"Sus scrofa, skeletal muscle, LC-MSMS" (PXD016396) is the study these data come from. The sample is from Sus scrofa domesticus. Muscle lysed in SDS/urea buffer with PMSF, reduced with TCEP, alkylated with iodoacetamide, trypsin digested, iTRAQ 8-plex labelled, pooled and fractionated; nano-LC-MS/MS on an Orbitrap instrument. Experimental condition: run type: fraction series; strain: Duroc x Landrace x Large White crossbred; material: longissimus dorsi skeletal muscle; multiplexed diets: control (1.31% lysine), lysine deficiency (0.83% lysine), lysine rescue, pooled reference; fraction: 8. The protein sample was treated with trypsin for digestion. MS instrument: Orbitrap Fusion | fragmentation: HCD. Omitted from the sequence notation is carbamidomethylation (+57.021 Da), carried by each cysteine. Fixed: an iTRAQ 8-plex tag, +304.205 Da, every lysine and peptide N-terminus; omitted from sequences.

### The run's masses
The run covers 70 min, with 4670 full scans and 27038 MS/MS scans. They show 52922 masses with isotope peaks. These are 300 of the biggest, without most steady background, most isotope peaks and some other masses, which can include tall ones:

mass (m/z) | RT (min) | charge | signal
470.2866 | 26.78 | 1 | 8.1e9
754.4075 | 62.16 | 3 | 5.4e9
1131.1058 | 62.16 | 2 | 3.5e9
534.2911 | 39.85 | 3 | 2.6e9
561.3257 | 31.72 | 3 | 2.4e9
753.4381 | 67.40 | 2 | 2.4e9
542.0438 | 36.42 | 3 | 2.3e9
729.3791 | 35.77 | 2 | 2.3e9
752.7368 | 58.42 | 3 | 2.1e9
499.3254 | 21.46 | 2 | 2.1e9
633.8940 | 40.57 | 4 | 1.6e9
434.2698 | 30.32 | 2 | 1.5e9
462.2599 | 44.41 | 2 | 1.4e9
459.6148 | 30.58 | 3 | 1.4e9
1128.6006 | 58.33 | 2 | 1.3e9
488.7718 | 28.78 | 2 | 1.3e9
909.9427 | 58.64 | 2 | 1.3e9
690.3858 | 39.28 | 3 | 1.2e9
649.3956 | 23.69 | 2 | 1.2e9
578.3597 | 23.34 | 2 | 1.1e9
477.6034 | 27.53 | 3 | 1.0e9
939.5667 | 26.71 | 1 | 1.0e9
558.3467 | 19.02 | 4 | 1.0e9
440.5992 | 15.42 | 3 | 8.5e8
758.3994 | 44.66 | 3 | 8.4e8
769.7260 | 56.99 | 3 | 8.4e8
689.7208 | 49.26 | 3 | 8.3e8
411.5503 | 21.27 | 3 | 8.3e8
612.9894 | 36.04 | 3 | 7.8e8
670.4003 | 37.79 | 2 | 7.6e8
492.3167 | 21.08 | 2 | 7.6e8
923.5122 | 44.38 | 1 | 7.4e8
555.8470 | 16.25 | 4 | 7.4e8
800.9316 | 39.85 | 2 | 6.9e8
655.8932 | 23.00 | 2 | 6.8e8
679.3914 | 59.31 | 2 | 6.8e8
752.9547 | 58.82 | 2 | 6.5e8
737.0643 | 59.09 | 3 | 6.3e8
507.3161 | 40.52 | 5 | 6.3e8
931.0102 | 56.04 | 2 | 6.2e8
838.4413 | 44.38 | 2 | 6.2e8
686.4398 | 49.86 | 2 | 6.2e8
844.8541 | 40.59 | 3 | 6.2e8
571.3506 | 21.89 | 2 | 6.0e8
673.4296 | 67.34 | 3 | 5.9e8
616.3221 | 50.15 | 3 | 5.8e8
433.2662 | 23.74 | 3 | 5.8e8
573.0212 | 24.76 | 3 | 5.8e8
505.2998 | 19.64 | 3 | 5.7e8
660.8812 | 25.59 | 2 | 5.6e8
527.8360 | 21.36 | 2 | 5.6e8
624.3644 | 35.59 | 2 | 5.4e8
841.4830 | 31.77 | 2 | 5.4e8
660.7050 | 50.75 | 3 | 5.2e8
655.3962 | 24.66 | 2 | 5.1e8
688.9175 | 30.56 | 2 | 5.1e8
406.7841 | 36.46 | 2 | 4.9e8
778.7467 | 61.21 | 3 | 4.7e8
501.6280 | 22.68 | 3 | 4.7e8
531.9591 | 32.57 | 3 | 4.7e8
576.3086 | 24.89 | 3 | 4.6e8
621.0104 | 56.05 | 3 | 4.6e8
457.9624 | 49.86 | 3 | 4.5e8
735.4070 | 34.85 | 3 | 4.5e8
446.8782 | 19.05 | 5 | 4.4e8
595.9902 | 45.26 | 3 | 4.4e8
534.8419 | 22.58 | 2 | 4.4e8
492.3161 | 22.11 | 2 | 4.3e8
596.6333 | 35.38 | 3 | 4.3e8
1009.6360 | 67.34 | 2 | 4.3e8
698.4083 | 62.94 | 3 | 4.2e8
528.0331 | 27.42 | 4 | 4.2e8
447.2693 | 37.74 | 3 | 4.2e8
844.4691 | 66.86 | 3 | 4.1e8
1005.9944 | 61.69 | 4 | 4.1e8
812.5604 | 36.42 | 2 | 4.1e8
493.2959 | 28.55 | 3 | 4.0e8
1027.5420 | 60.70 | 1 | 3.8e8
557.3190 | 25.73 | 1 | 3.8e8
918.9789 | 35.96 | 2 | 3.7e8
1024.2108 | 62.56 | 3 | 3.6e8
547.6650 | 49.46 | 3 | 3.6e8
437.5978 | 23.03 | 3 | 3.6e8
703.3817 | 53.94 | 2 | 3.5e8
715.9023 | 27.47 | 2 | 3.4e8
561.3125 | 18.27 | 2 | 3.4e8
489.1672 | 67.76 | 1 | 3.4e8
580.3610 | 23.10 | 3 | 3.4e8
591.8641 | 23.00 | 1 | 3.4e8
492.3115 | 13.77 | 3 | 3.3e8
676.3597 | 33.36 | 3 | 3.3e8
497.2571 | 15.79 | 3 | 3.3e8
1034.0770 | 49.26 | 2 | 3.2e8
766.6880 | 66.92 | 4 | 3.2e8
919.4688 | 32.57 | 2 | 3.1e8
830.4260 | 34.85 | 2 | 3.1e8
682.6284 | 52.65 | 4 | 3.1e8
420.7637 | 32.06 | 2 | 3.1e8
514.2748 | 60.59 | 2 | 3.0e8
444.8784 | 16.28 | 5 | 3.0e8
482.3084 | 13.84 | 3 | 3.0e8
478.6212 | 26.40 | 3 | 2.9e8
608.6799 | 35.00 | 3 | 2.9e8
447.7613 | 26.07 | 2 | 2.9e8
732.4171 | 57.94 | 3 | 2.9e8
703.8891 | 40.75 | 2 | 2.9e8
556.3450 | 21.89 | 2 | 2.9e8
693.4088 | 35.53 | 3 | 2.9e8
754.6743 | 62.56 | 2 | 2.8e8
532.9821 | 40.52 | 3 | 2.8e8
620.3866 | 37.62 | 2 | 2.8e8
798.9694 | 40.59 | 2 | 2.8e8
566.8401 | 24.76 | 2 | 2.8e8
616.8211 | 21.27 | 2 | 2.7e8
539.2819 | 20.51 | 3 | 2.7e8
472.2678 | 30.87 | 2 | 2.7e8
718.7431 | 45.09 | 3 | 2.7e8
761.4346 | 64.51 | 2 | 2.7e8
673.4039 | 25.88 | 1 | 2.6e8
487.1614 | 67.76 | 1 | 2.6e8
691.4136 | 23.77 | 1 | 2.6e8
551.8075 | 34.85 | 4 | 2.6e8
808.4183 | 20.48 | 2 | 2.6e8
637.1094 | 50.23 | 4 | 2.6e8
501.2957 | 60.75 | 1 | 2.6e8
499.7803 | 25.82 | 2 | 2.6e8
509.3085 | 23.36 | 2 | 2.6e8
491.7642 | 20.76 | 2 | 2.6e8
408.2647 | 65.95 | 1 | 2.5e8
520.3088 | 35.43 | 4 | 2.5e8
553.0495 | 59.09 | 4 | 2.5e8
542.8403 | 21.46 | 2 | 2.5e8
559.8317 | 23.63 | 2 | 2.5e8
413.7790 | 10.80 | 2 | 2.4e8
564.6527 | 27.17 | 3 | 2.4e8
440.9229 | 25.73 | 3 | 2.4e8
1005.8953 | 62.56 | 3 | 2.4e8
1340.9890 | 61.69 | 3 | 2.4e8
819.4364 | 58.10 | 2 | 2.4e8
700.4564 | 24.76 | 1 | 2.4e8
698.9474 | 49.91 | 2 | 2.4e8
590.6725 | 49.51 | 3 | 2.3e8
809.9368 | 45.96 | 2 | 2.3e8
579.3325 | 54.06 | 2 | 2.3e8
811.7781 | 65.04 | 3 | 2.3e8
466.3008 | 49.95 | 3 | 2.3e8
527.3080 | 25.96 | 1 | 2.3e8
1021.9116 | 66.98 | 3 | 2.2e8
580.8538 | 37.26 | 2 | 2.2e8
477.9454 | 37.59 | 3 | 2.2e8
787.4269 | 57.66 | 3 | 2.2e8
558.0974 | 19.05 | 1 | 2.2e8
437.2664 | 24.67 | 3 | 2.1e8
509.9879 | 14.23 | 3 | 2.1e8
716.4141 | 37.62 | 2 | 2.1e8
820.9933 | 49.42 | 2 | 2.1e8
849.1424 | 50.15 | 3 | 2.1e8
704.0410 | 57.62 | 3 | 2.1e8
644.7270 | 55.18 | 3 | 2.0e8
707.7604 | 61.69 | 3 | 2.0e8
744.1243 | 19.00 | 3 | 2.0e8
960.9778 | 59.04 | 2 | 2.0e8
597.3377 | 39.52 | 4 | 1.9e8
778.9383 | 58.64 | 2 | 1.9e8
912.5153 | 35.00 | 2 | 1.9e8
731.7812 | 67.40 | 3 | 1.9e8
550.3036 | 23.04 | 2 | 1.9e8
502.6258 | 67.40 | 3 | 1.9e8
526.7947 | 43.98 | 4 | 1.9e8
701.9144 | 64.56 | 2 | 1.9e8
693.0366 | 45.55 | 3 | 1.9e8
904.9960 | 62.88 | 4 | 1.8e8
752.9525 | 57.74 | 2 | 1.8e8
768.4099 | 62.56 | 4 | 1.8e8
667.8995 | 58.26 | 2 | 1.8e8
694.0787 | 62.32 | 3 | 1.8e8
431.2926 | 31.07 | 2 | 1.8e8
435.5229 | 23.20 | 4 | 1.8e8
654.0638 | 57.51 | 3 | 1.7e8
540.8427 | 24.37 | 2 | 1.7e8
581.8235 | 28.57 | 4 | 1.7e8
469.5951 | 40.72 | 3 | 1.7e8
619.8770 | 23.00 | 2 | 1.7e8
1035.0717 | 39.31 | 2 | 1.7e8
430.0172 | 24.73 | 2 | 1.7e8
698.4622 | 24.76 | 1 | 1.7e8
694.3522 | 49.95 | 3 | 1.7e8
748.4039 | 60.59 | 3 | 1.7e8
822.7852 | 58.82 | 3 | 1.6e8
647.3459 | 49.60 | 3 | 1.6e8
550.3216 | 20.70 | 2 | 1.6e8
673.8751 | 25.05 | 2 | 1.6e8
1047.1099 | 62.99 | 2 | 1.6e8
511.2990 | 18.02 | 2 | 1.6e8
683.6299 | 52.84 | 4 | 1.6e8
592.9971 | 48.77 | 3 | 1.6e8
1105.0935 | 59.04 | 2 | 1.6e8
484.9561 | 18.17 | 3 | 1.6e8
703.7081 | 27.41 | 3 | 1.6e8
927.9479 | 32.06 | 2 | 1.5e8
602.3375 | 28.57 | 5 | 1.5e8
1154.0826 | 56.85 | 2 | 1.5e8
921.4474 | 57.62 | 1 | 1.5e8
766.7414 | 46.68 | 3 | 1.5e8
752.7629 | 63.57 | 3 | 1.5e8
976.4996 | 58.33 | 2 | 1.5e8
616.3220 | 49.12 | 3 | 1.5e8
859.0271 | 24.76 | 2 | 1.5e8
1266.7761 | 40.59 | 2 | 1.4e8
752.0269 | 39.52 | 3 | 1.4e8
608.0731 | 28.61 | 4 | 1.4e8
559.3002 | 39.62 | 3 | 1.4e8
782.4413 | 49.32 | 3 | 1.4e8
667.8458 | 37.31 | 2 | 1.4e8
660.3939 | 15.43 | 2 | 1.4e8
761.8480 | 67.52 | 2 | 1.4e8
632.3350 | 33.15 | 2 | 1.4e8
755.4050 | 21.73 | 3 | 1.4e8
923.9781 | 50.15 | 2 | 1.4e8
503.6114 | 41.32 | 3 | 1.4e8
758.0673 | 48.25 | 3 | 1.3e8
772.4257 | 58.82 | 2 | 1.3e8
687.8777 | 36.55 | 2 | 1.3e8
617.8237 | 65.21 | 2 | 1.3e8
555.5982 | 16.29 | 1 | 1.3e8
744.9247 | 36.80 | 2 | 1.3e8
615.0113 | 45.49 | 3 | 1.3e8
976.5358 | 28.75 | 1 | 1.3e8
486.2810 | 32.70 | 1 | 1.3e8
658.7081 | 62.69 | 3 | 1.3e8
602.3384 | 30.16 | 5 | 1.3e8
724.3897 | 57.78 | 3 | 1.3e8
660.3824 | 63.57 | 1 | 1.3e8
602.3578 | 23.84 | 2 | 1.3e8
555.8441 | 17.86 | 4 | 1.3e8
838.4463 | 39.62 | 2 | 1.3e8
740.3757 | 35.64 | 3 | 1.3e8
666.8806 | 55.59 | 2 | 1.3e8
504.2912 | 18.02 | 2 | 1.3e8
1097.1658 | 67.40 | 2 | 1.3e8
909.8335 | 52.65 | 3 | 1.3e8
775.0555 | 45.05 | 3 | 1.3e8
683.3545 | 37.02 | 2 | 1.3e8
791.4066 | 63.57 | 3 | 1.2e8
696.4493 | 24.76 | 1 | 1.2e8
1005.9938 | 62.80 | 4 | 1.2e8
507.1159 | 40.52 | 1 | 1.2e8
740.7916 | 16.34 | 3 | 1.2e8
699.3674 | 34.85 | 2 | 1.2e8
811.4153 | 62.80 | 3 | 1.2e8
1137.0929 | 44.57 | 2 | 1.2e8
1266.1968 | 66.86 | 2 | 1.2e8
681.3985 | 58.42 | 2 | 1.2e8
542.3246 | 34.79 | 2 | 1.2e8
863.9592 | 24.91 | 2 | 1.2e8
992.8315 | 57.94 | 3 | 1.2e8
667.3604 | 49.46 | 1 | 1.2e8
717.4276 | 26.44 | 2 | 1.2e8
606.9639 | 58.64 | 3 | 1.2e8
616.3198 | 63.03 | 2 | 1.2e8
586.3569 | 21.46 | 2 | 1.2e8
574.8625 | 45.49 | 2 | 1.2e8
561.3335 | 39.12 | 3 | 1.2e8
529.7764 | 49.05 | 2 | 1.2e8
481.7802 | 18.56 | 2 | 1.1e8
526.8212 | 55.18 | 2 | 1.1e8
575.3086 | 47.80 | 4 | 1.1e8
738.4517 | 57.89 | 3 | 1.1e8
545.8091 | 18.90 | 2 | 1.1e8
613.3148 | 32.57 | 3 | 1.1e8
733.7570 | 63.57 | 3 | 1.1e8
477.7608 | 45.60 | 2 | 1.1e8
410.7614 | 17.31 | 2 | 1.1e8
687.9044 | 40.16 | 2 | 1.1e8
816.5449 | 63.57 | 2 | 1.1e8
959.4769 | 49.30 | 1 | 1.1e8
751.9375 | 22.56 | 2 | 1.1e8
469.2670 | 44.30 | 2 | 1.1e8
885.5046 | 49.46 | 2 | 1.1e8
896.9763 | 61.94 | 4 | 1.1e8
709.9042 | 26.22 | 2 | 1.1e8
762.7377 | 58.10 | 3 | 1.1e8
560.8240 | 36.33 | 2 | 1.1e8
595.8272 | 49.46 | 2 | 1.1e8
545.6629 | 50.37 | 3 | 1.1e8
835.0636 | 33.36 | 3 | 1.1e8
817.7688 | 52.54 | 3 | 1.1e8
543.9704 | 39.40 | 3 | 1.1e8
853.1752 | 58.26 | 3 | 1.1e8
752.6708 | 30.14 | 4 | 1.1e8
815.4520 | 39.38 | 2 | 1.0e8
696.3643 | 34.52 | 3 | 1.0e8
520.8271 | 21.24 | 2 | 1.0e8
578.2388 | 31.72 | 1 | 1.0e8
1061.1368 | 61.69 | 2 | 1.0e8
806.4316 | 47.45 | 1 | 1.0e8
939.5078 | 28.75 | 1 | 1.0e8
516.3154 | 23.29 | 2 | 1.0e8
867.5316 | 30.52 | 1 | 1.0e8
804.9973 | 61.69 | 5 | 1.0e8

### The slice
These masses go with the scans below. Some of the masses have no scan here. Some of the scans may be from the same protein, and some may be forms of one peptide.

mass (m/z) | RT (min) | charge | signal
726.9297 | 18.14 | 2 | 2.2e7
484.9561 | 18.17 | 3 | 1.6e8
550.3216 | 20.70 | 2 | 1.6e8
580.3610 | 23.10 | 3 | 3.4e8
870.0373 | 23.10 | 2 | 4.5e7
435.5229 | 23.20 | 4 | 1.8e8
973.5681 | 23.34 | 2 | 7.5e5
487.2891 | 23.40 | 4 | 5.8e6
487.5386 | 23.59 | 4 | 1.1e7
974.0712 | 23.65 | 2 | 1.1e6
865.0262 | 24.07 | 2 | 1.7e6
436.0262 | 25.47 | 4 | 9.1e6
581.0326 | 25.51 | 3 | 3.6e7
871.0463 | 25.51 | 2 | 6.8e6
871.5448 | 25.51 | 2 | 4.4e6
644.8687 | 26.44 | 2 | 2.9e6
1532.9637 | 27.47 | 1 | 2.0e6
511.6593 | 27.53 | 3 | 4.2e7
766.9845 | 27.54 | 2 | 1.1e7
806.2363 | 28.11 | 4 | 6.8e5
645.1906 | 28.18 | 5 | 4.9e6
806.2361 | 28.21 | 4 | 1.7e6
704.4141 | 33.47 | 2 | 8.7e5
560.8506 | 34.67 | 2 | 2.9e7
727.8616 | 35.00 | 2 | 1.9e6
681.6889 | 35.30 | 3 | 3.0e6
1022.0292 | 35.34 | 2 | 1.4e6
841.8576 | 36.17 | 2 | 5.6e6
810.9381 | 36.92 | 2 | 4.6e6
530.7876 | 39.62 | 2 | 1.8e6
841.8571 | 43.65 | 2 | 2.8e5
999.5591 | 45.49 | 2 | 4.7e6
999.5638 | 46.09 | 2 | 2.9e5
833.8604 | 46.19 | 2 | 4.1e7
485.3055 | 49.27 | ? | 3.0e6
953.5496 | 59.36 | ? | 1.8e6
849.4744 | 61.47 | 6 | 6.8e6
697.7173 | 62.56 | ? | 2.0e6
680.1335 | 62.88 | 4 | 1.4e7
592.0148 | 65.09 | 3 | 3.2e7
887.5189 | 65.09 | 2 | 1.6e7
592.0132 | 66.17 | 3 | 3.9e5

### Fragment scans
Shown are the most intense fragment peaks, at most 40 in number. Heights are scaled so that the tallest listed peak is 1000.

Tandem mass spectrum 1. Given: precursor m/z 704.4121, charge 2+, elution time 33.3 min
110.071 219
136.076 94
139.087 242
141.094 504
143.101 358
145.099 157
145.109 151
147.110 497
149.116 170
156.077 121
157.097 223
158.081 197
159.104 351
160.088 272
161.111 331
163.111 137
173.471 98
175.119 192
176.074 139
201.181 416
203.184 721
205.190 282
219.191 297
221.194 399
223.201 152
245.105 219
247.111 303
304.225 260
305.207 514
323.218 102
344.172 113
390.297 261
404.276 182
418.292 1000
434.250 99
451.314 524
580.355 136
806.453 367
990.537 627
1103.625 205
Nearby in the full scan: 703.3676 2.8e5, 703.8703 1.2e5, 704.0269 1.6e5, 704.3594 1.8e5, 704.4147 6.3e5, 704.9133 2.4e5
Explained peaks: y1 451.314; y2 580.355; y4 806.453; y6 990.537; b1 418.292; a1 390.297; whole tag 305.207
Shortlist:
* LPSPEEK	95%

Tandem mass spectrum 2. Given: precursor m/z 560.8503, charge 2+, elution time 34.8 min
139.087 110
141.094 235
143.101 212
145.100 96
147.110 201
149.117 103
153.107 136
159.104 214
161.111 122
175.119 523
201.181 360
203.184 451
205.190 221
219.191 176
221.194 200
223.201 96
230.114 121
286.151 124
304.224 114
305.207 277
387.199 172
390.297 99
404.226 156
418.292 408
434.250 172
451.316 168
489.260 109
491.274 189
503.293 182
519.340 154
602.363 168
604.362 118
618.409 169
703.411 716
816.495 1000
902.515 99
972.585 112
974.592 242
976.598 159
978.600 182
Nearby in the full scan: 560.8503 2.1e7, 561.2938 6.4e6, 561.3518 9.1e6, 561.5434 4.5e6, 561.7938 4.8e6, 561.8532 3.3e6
Explained peaks: y1 175.119; y3 404.226; y4 503.293; y5 602.363; y6 703.411; b1 418.292; b2 519.340; b3 618.409; y2-NH3 286.151; y3-NH3 387.199; a1 390.297
Shortlist:
* ITVVTQR	70%

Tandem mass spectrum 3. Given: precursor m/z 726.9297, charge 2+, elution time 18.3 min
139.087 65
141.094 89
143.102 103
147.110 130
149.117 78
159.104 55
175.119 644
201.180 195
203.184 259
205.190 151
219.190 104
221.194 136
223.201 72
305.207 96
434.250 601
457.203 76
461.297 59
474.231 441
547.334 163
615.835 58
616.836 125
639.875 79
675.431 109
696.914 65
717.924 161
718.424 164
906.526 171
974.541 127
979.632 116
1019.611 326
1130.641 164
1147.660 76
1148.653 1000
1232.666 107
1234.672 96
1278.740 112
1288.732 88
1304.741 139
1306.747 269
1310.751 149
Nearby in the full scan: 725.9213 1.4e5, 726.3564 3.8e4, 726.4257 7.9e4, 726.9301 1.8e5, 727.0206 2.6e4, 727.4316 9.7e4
Explained peaks: y1 175.119; y4 474.231; y5 906.526; y6 1019.611; b1 434.250; b2 547.334; b3 979.632; b6 1278.740; b6 2+ 639.875; y4-NH3 457.203; precursor-H2O 2+ 717.924; precursor-NH3 2+ 718.424
Shortlist:
* EIKPSDR	85%

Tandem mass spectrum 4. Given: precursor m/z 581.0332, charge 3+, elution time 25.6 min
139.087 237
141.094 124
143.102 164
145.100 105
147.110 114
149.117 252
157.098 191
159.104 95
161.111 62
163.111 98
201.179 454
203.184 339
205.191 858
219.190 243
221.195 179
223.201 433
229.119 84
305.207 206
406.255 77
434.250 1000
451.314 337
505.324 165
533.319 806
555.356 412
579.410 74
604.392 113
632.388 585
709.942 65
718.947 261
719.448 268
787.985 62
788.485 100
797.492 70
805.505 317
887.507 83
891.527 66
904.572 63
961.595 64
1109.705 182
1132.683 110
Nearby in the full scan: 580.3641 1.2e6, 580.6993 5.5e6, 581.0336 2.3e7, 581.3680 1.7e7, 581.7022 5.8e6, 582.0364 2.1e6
Explained peaks: y1 451.314; y4 1109.705; y4 2+ 555.356; b1 434.250; b2 533.319; b3 632.388; a1 406.255; a2 505.324; a3 604.392
Shortlist:
* EVVPEKK	90%

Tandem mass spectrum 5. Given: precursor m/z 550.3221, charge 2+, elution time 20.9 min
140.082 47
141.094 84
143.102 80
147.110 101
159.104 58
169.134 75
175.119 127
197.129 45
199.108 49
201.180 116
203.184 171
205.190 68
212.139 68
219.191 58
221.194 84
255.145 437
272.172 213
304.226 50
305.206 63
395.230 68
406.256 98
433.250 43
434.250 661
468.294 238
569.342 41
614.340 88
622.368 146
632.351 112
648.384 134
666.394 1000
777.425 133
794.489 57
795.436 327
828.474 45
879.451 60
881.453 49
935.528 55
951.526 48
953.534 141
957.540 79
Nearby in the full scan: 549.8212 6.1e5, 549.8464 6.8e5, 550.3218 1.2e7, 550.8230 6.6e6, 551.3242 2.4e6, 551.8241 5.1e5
Explained peaks: y1 175.119; y2 272.172; y4 468.294; y5 569.342; y6 666.394; b3 632.351; b5 828.474; y2-NH3 255.145; y6-H2O 648.384; b3-H2O 614.340; a1 406.256; int. PV-CO 169.134; int. PV 197.129; int. PT 199.108; int. PTPV 395.230
Shortlist:
* EPTPVPR	80%

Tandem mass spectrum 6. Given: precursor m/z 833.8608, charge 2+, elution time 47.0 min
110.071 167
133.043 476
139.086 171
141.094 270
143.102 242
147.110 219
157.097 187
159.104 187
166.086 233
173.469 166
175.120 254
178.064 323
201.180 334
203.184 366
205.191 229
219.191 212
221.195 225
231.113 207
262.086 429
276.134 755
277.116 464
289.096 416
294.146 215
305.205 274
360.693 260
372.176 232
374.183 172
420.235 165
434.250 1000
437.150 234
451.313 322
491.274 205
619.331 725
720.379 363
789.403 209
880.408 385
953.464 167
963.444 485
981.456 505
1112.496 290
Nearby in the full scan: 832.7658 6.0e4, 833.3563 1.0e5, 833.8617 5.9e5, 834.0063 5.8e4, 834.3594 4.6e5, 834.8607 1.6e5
Explained peaks: y1 166.086; y2 294.146; b1 434.250; b2 491.274; b3 619.331; b4 720.379; b5 880.408; b6 981.456; b7 1112.496; y2-H2O 276.134; y2-NH3 277.116; y3-NH3 437.150; b6-H2O 963.444; a6 953.464; int. TC 262.086; int. CQ 289.096; Imm-C(cam) 133.043
Shortlist:
* EGQTCTMTCQF	99%

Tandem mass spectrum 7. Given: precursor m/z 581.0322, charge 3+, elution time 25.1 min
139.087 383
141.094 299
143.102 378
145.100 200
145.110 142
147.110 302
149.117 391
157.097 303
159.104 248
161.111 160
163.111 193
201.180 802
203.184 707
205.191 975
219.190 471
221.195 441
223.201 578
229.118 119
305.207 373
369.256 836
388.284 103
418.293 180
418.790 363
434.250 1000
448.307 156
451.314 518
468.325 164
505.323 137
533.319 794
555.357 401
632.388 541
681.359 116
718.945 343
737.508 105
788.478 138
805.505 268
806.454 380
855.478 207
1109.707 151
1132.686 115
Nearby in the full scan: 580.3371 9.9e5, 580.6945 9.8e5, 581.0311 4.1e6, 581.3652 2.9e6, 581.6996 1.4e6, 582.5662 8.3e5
Explained peaks: y1 451.314; y4 1109.707; y4 2+ 555.357; b1 434.250; b2 533.319; b3 632.388; a2 505.323
Shortlist:
* EVVPEKK	30%
* KPVPEEK isolated at M+2	15%
Different peptides fit this precursor.

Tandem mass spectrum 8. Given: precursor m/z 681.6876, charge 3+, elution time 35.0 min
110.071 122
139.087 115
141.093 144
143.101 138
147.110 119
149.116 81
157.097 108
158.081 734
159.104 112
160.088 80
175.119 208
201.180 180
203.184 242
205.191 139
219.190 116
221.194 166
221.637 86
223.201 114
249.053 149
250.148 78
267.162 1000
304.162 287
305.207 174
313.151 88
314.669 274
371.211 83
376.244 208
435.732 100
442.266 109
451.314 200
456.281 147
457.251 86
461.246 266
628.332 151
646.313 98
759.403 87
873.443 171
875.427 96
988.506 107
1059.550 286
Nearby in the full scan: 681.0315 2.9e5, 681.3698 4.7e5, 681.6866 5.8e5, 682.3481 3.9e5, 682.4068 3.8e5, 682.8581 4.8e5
Explained peaks: y1 175.119; y2 304.162; y5 646.313; y6 759.403; y7 873.443; b1 442.266; b1 2+ 221.637; b2 2+ 250.148; b3 628.332; b3 2+ 314.669; b4 2+ 371.211; b5 2+ 435.732; Imm-H 110.071
Shortlist:
* HGEIESNVNLQVDER	99%

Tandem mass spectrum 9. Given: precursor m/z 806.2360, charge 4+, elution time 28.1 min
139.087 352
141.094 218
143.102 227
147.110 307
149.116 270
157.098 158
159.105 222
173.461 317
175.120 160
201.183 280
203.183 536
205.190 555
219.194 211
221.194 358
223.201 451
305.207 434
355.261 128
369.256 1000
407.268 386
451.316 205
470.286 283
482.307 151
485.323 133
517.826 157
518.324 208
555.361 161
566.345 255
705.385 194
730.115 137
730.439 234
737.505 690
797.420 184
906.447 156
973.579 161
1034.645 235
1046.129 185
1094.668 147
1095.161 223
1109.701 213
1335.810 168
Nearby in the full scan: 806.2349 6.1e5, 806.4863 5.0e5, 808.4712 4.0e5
Explained peaks: y1 451.316; y4 1109.701; y4 2+ 555.361; y6 1335.810; y10 2+ 1046.129; y11 2+ 1094.668; y11 3+ 730.115; b1 737.505; b1 2+ 369.256; b3 2+ 482.307; b4 1034.645; b4 2+ 517.826; b5 2+ 566.345; y11 2+ isotope 1095.161
Shortlist:
* KPEAPPPKEPEPEKK	99%

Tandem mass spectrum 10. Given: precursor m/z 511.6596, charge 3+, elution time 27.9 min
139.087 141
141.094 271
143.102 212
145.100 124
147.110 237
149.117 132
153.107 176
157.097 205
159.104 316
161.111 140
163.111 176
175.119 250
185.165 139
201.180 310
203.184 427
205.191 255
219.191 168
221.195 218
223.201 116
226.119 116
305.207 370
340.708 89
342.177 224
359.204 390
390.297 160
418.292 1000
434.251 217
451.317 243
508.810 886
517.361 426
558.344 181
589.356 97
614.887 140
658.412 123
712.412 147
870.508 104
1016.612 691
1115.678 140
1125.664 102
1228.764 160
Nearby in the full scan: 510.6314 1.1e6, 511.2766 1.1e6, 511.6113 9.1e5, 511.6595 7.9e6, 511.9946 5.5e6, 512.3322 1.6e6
Explained peaks: y1 175.119; y3 359.204; y6 1016.612; y6 2+ 508.810; y7 1115.678; y7 2+ 558.344; b1 418.292; b2 517.361; y3-NH3 342.177; a1 390.297; int. PQ 226.119; int. PQK 658.412
Shortlist:
* IVPQKPSR	98%

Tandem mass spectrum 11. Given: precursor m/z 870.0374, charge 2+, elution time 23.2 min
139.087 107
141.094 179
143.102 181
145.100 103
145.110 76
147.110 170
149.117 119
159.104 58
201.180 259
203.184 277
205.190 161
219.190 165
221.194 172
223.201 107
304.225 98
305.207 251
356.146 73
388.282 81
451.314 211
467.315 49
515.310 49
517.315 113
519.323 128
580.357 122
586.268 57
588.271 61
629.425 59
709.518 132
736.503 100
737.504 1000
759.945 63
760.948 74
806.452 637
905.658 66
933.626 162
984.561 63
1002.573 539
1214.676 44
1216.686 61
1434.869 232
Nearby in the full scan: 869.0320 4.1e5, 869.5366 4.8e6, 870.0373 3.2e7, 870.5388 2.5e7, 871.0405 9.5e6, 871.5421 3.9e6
Explained peaks: y1 451.314; y2 580.357; y4 806.452; y6 1002.573; b1 737.504; b3 933.626; y6-H2O 984.561; a1 709.518
Shortlist:
* KPVPEEK	90%

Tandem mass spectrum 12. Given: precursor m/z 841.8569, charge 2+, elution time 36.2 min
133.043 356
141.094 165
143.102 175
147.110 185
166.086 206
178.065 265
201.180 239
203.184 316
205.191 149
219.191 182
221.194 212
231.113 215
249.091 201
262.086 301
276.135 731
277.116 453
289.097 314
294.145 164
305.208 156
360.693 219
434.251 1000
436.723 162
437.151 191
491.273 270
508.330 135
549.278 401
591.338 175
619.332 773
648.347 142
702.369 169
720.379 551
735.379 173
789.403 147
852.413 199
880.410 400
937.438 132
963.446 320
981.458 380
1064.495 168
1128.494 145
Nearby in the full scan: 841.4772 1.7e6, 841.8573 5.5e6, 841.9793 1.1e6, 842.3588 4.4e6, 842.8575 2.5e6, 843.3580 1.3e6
Against scan 6, the neutral mass is about 15.99 Da heavier. Recurring here: that scan's b1, b2, b3, b4, b5, b6, y1 and y2. Shifted by that mass: that scan's b7 to 1128.494.
Explained peaks: y1 166.086; y2 294.145; b1 434.251; b2 491.273; b3 619.332; b4 720.379; b5 880.410; b6 981.458; b7 1128.494; y2-H2O 276.135; y2-NH3 277.116; y3-NH3 437.151; b4-H2O 702.369; b6-H2O 963.446; b7-CH4SO 1064.495; a3 591.338; a5 852.413; int. TM(+15.99) 249.091; int. TC 262.086; int. CQ 289.097; Imm-C(cam) 133.043
Shortlist:
* EGQTCTM(+15.99)TCQF	99%

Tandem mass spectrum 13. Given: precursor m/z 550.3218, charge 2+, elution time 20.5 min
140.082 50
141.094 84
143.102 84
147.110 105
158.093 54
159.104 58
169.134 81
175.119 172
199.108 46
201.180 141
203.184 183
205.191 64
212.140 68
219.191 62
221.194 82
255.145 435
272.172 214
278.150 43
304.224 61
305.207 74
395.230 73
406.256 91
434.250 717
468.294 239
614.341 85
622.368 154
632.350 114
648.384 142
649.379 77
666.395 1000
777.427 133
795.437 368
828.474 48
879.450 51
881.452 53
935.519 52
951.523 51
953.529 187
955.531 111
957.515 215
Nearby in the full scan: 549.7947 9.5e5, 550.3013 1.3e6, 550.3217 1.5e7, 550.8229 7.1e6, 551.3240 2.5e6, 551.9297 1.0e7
Explained peaks: y1 175.119; y2 272.172; y4 468.294; y6 666.395; b3 632.350; b5 828.474; y1-NH3 158.093; y2-NH3 255.145; y6-H2O 648.384; b3-H2O 614.341; int. PT 199.108; int. PTPV 395.230
Shortlist:
* EPTPVPR	50%

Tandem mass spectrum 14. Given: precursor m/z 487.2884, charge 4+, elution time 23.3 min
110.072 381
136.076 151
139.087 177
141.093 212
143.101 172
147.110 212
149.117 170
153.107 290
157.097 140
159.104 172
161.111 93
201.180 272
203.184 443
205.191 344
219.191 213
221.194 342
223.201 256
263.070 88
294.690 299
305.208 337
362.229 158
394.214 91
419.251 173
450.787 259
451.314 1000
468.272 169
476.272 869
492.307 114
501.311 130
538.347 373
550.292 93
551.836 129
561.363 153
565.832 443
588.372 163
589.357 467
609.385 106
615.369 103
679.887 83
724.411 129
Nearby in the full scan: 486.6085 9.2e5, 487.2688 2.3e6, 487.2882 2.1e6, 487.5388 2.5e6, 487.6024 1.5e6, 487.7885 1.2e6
Explained peaks: y1 451.314; y2 588.372; y2 2+ 294.690; b1 468.272; b2 2+ 450.787; b3 2+ 501.311; b4 2+ 565.832; b5 2+ 615.369; b6 2+ 679.887; b3-H2O 2+ 492.307; Imm-H 110.072; Imm-Y 136.076; whole tag 305.208
Shortlist:
* YKTEVEHK	99%

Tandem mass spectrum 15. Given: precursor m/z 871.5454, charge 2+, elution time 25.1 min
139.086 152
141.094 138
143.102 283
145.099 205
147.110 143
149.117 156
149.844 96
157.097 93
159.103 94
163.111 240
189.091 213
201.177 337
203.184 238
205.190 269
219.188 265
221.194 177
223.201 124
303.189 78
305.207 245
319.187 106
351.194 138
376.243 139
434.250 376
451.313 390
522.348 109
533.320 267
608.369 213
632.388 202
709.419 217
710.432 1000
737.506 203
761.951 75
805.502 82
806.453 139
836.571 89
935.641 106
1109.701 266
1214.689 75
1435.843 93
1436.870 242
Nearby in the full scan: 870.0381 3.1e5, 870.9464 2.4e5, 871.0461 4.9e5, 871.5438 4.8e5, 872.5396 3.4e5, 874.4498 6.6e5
Explained peaks: y1 451.313; y4 1109.701; b1 434.250; b2 533.320; b3 632.388; whole tag 305.207
Shortlist:
* EVVPEKK isolated at M+1	95%

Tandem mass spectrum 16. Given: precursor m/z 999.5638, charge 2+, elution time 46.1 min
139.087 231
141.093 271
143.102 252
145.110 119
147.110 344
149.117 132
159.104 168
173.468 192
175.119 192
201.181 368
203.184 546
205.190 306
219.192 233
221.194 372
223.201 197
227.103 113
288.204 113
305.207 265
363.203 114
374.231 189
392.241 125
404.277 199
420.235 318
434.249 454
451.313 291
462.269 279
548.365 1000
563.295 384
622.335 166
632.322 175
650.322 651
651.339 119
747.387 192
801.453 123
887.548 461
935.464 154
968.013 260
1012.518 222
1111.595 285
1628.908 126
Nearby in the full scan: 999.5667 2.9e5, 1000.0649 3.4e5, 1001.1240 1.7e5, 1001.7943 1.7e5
Explained peaks: y1 451.313; y2 548.365; y5 887.548; b1 434.249; b2 563.295; b3 650.322; b4 747.387; b7 1012.518; b8 1111.595; b3-H2O 632.322; a3 622.335; int. PPPAV 462.269
Shortlist:
* EESPPPAVPEIPK	99%

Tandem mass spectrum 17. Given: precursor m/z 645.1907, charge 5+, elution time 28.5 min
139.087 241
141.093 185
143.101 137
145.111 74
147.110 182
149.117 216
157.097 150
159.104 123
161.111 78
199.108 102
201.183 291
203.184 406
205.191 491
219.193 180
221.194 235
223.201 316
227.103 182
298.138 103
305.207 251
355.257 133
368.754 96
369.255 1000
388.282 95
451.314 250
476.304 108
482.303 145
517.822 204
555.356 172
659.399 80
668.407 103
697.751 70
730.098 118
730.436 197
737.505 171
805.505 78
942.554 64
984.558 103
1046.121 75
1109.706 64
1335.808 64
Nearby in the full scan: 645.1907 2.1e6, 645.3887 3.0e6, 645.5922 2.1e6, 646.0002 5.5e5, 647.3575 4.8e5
The same neutral mass as scan 9, at another charge and at about the same time. The peaks in common include that scan's b3 2+, b4 2+, y1, y4, y4 2+, y6, y10 2+ and y11 3+.
Explained peaks: y1 451.314; y4 1109.706; y4 2+ 555.356; y6 1335.808; y6 2+ 668.407; y10 2+ 1046.121; y10 3+ 697.751; y11 3+ 730.098; b1 737.505; b1 2+ 369.255; b3 2+ 482.303; b4 2+ 517.822; y6-H2O 2+ 659.399; int. PEA 298.138; whole tag 305.207; y11 3+ isotope 730.436
Shortlist:
* KPEAPPPKEPEPEKK	99%

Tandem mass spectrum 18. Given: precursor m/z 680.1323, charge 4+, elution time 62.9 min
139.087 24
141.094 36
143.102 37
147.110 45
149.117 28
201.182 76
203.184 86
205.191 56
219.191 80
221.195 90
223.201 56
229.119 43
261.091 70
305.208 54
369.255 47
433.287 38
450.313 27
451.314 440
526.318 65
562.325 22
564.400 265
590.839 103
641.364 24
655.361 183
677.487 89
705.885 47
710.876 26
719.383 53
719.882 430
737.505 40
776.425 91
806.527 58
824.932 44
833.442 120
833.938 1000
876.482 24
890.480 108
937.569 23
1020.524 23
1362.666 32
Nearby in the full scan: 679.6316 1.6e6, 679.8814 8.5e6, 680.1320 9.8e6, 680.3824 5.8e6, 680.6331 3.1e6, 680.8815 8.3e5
Explained peaks: y1 451.314; y2 564.400; y3 677.487; y4 806.527; y5 937.569; y11 2+ 833.442; b1 737.505; b1 2+ 369.255; b3 2+ 433.287; b5 2+ 526.318; b6 2+ 590.839; b7 2+ 655.361; b8 2+ 719.882; b9 2+ 776.425; b10 2+ 833.938; b11 2+ 890.480; b13 2+ 1020.524; b8-H2O 2+ 710.876; b10-H2O 2+ 824.932; int. ID 229.119; int. ME 261.091
Shortlist:
* KGAGEEEEIDIMELLK isolated at M+1	99%

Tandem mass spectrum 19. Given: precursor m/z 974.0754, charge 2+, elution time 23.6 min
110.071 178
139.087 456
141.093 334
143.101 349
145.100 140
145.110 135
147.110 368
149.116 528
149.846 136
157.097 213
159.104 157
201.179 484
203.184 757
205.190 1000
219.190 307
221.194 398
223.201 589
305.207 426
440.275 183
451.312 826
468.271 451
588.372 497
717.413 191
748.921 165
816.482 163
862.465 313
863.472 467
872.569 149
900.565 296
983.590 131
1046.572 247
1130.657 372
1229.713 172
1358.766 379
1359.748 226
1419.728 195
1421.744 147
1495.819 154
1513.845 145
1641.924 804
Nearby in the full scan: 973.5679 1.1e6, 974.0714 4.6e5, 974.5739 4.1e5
Explained peaks: y1 451.312; y2 588.372; y3 717.413; y4 816.482; y6 1046.572; b1 468.271; b2 900.565; b4 1130.657; b5 1229.713; b6 1358.766; b7 1495.819; a1 440.275; a2 872.569; Imm-H 110.071; whole tag 305.207
Shortlist:
* YKTEVEHK isolated at M+1	99%

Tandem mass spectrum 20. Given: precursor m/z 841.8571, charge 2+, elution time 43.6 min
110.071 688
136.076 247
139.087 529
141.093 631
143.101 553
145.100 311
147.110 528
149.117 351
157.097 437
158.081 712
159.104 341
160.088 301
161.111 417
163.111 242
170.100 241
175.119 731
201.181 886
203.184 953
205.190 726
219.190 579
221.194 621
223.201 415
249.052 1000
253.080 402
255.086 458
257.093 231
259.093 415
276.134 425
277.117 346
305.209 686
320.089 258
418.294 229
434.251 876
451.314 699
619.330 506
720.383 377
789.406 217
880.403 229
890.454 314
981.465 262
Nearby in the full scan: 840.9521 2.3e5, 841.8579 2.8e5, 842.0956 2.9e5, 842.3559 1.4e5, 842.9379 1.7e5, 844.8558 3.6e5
Same precursor as scan 12, but 7 min later. Shared peaks include that scan's b1, b3, b4, b5 and b6.
Explained peaks: b1 434.251; b3 619.330; b4 720.383; b5 880.403; b6 981.465; y2-H2O 276.134; y2-NH3 277.117; whole tag 305.209
Shortlist:
* EGQTCTM(+15.99)TCQF	75%

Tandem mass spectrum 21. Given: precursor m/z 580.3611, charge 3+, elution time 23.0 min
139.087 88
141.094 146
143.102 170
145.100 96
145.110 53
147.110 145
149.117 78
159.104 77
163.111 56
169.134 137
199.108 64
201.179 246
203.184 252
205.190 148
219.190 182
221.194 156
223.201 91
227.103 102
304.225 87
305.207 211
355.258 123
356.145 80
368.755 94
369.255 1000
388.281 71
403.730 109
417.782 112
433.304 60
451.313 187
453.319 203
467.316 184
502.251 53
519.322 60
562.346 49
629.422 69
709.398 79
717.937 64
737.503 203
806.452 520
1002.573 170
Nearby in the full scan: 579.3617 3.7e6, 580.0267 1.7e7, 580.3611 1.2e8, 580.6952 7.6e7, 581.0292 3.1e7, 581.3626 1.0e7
The same neutral mass as scan 11, at another charge and at about the same time. Recurring here: scan 11's b1, y1, y4 and y6.
Explained peaks: y1 451.313; y3 709.398; y4 806.452; y4 2+ 403.730; y6 1002.573; b1 737.503; b1 2+ 369.255; b2 2+ 417.782; b3 2+ 467.316; y1-H2O 433.304; y2-H2O 562.346; int. PE 227.103; whole tag 305.207
Shortlist:
* KPVPEEK	99%

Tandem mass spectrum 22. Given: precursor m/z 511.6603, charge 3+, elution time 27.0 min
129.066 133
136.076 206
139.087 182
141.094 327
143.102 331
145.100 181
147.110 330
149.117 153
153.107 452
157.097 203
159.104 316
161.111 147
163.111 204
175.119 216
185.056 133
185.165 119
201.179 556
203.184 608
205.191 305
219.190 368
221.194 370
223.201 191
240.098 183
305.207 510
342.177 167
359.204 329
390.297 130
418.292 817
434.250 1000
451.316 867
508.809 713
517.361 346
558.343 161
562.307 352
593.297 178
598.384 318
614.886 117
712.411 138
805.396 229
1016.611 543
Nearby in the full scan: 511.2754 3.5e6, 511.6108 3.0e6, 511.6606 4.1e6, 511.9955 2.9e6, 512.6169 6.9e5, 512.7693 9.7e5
The same precursor as scan 10. The peaks in common include that scan's b1, b2, y1, y3, y6, y6 2+ and y7 2+.
Explained peaks: y1 175.119; y3 359.204; y6 1016.611; y6 2+ 508.809; y7 2+ 558.343; b1 418.292; b2 517.361; y3-NH3 342.177; a1 390.297
Shortlist:
* IVPQKPSR	98%

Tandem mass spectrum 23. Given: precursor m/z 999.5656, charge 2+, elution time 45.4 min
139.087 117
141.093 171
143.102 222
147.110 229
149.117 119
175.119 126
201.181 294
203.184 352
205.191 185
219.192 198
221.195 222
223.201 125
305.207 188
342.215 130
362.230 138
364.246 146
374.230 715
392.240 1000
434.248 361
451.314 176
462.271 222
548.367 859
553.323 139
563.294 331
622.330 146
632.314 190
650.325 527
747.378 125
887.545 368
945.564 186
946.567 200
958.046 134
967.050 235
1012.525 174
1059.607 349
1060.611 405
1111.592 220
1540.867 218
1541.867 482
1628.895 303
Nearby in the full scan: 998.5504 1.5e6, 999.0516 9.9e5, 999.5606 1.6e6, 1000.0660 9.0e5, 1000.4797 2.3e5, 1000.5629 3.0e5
The same precursor as scan 16. The peaks in common include scan 16's b2, b3, b4, b7, b8, y1, y2 and y5.
Explained peaks: y1 451.314; y2 548.367; y5 887.545; b1 434.248; b2 563.294; b3 650.325; b4 747.378; b7 1012.525; b8 1111.592; b3-H2O 632.314; a3 622.330; int. PPPAV 462.271
Shortlist:
* EESPPPAVPEIPK	99%

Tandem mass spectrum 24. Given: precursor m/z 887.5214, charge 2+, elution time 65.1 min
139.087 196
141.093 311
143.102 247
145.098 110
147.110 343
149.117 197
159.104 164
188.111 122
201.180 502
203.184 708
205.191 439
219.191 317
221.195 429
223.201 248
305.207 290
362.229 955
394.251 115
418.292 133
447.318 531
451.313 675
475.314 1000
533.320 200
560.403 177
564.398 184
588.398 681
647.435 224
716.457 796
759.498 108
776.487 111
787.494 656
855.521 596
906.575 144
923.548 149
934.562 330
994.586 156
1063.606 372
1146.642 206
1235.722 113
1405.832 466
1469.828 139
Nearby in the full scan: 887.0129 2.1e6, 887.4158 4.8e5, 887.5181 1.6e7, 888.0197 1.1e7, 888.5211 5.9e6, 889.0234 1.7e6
Explained peaks: y1 451.313; y2 564.398; b1 362.229; b2 475.314; b3 588.398; b4 716.457; b5 787.494; b6 934.562; b7 1063.606; y3-CH4SO 647.435; y5-CH4SO 923.548; y6-CH4SO 994.586; y8-CH4SO 1235.722; b8-CH4SO 1146.642; a2 447.318; a3 560.403; a5 759.498; precursor-CH4SO 2+ 855.521
Shortlist:
* GLLQAFEM(+15.99)LK	99%

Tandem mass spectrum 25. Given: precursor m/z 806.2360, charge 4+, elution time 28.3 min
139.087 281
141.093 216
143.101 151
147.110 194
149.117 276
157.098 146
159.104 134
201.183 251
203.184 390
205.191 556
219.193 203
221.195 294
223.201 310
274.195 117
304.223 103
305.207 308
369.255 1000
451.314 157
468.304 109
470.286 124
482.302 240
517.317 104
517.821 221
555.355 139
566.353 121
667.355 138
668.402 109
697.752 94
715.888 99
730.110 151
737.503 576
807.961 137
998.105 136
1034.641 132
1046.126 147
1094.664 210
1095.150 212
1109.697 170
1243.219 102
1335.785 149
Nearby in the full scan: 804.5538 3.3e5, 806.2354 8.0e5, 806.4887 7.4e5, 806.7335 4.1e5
The same precursor as scan 9 and at about the same time. The peaks in common include that scan's b5 2+, y1, y4, y4 2+, y6, y10 2+, y11 2+ and y11 3+.
Explained peaks: y1 451.314; y4 1109.697; y4 2+ 555.355; y6 1335.785; y6 2+ 668.402; y10 2+ 1046.126; y10 3+ 697.752; y11 2+ 1094.664; y11 3+ 730.110; y14 2+ 1243.219; b1 737.503; b1 2+ 369.255; b3 2+ 482.302; b4 1034.641; b4 2+ 517.821; b5 2+ 566.353; whole tag 305.207
Shortlist:
* KPEAPPPKEPEPEKK	99%

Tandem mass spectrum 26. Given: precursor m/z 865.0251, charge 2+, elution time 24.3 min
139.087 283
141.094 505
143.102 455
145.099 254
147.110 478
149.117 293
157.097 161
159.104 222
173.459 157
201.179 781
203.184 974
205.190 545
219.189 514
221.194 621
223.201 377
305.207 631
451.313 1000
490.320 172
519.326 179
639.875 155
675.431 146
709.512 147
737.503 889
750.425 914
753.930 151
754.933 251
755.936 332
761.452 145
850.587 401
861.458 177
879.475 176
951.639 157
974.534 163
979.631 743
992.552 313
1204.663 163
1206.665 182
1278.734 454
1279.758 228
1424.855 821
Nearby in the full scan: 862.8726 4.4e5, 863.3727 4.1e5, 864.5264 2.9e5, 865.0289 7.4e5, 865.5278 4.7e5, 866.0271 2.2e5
Explained peaks: y1 451.313; y4 750.425; y5 879.475; y6 992.552; b1 737.503; b2 850.587; b3 979.631; b6 1278.734; b6 2+ 639.875; y5-H2O 861.458; y6-H2O 974.534; a1 709.512; a3 951.639
Shortlist:
* KLEPSDK	90%

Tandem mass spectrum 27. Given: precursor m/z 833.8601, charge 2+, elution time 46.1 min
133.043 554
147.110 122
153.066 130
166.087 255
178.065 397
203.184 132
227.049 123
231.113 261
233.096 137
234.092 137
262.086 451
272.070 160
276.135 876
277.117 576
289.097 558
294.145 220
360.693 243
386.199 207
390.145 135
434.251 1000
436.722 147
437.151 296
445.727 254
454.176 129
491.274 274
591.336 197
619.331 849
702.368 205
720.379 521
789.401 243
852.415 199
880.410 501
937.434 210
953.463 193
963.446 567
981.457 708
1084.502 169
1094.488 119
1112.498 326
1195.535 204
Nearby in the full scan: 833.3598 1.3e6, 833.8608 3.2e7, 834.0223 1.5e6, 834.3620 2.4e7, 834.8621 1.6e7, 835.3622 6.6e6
The same precursor as scan 6. The peaks in common include that scan's b2, b3, b4, b5, b6, b7, y1 and y2.
Explained peaks: y1 166.087; y2 294.145; y3 454.176; b1 434.251; b2 491.274; b3 619.331; b4 720.379; b5 880.410; b6 981.457; b7 1112.498; y2-H2O 276.135; y2-NH3 277.117; y3-NH3 437.151; b4-H2O 702.368; b6-H2O 963.446; b7-H2O 1094.488; b8-H2O 1195.535; a3 591.336; a5 852.415; a6 953.463; a7 1084.502; int. TM 233.096; int. TC-CO 234.092; int. TC 262.086; int. CQ 289.097; int. QTC 390.145; Imm-C(cam) 133.043
Shortlist:
* EGQTCTMTCQF	99%

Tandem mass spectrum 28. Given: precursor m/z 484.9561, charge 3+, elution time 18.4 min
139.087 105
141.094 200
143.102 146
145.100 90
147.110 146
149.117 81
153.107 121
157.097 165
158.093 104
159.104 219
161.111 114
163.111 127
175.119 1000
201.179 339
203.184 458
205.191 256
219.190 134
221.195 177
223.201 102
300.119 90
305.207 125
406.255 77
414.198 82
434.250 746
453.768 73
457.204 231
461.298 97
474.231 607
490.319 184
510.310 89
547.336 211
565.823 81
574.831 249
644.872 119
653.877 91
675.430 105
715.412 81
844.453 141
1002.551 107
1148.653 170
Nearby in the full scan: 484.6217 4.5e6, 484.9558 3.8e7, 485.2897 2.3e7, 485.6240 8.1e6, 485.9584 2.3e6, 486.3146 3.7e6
The same neutral mass as scan 3, in a different charge state and at about the same time. Shared peaks include scan 3's b1, b2, y1 and y4.
Explained peaks: y1 175.119; y4 474.231; y5 2+ 453.768; y6 2+ 510.310; b1 434.250; b2 547.336; b3 2+ 490.319; y1-NH3 158.093; y4-NH3 457.204; a1 406.255; int. PSD 300.119
Shortlist:
* EIKPSDR	98%

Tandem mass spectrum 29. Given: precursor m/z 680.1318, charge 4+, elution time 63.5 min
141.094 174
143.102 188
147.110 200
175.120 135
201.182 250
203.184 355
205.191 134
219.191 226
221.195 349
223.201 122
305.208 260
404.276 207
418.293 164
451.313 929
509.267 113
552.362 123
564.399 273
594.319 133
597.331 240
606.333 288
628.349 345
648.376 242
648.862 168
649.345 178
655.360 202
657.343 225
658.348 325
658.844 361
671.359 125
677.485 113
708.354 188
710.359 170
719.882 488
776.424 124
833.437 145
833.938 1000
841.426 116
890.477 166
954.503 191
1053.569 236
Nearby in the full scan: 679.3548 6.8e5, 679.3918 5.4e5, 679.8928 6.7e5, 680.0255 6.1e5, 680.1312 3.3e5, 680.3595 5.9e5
Explained peaks: y1 451.313; y2 564.399; y3 677.485; y11 2+ 833.437; b7 2+ 655.360; b8 2+ 719.882; b9 2+ 776.424; b10 2+ 833.938; b11 2+ 890.477
Shortlist:
* KGAGEEEEIDIMELLK isolated at M+1	99%

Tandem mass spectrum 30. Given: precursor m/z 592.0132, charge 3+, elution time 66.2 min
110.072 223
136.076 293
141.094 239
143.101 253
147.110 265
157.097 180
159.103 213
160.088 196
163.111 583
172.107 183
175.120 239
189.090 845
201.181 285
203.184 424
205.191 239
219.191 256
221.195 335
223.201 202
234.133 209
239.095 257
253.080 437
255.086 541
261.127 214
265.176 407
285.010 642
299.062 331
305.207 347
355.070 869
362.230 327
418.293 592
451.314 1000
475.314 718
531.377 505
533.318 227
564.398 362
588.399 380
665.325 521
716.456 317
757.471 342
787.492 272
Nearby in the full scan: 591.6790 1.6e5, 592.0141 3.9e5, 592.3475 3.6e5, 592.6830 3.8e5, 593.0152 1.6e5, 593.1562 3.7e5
Same neutral mass as scan 24, at another charge. The peaks in common include scan 24's b1, b2, b3, b4, b5, y1 and y2.
Explained peaks: y1 451.314; y2 564.398; b1 362.230; b2 475.314; b3 588.399; b4 716.456; b5 787.492
Shortlist:
* GLLQAFEM(+15.99)LK	99%

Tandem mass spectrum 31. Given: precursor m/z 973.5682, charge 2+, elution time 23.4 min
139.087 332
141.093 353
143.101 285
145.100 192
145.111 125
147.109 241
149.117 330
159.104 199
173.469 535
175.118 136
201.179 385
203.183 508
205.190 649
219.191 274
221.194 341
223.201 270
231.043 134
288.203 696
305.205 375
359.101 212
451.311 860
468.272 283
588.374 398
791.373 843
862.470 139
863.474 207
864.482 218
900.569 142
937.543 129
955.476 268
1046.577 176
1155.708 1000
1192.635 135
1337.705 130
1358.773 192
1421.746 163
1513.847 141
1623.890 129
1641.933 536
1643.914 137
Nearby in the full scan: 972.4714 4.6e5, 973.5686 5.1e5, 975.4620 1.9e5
The same neutral mass as scan 14, at another charge and at about the same time. Shared peaks include that scan's b1, y1 and y2.
Explained peaks: y1 451.311; y2 588.374; y6 1046.577; b1 468.272; b2 900.569; b6 1358.773
Shortlist:
* YKTEVEHK	99%

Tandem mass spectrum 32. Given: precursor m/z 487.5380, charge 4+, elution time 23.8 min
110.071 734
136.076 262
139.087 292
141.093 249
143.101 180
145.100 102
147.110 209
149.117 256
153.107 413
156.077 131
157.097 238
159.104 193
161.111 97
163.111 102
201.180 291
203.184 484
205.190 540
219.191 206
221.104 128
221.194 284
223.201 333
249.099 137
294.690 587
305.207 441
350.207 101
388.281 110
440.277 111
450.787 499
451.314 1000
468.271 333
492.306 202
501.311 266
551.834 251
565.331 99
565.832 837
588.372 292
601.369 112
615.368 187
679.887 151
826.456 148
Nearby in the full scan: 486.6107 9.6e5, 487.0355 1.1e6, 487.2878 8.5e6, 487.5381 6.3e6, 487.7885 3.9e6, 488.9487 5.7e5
Explained peaks: y1 451.314; y2 588.372; y2 2+ 294.690; b1 468.271; b2 2+ 450.787; b3 2+ 501.311; b4 2+ 565.832; b5 2+ 615.368; b6 2+ 679.887; y3-H2O 2+ 350.207; b3-H2O 2+ 492.306; a1 440.277; Imm-H 110.071; Imm-Y 136.076; whole tag 305.207
Shortlist:
* YKTEVEHK isolated at M+1	99%

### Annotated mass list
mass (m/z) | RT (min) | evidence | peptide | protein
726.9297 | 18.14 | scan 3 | EIKPSDR | Titin (A0A480SN35)
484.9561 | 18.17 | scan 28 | EIKPSDR | Titin (A0A480SN35)
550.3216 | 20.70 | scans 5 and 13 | EPTPVPR (uncertain) | Titin (A0A480SN35), if the peptide is right
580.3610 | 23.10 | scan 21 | KPVPEEK | Titin (A0A480SN35)
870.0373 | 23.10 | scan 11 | KPVPEEK | Titin (A0A480SN35)
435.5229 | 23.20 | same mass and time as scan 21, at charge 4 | KPVPEEK | Titin (A0A480SN35)
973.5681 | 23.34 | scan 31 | YKTEVEHK | Titin (A0A480SN35)
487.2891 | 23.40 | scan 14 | YKTEVEHK | Titin (A0A480SN35)
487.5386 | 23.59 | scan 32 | YKTEVEHK isolated at M+1 | Titin (A0A480SN35)
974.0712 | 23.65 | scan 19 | YKTEVEHK isolated at M+1 | Titin (A0A480SN35)
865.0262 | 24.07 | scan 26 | KLEPSDK | Titin (A0A480SN35)
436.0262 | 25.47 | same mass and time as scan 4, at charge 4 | EVVPEKK | Titin (A0A480SN35)
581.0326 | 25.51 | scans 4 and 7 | EVVPEKK | Titin (A0A480SN35)
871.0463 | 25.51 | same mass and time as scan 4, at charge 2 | EVVPEKK | Titin (A0A480SN35)
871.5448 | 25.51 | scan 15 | EVVPEKK isolated at M+1 | Titin (A0A480SN35)
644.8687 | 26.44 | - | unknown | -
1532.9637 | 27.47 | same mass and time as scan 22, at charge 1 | IVPQKPSR | Titin (A0A480SN35)
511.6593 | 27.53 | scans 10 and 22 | IVPQKPSR | Titin (A0A480SN35)
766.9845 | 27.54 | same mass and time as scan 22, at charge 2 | IVPQKPSR | Titin (A0A480SN35)
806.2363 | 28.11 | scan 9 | KPEAPPPKEPEPEKK | Titin (A0A480SN35)
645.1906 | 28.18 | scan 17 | KPEAPPPKEPEPEKK | Titin (A0A480SN35)
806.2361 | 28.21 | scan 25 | KPEAPPPKEPEPEKK | Titin (A0A480SN35)
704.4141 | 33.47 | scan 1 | LPSPEEK | Titin (A0A480SN35)
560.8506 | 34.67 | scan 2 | ITVVTQR (uncertain) | Titin (A0A480SN35), if the peptide is right
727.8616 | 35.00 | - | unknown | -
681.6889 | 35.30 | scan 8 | HGEIESNVNLQVDER | Titin (A0A480SN35)
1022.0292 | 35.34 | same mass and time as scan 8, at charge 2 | HGEIESNVNLQVDER | Titin (A0A480SN35)
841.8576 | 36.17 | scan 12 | EGQTCTM(+15.99)TCQF | Titin (A0A480SN35)
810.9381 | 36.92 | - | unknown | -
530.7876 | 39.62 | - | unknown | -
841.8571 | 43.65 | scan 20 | EGQTCTM(+15.99)TCQF (uncertain) | Titin (A0A480SN35), if the peptide is right
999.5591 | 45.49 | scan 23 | EESPPPAVPEIPK | Titin (A0A480SN35)
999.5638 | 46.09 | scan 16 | EESPPPAVPEIPK | Titin (A0A480SN35)
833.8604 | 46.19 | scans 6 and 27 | EGQTCTMTCQF | Titin (A0A480SN35)
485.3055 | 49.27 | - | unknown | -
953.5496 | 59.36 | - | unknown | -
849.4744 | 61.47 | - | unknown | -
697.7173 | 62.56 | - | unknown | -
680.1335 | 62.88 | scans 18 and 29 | KGAGEEEEIDIMELLK isolated at M+1 | Titin (A0A480SN35)
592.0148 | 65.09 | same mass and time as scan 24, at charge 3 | GLLQAFEM(+15.99)LK | Titin (A0A480SN35)
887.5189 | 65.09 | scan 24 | GLLQAFEM(+15.99)LK | Titin (A0A480SN35)
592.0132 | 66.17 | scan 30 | GLLQAFEM(+15.99)LK | Titin (A0A480SN35)

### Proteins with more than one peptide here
- Scans 1, 3, 4, 6, 8, 9, 10, 11, 12, 14, 15, 16, 17, 18, 19, 21, 22, 23, 24, 25, 26, 27, 28, 29, 30, 31 and 32: 13 peptides of Titin (A0A480SN35). These scans cover residues 3852-3858, 4000-4014, 4036-4051, 4072-4081, 4163-4169, 4225-4235, 4257-4264, 4436-4442, 4681-4688, 4790-4796, 4860-4872, 5416-5422 and 5681-5695 of its 28113 residues. Scans 2, 5, 7, 13 and 20 may belong here too.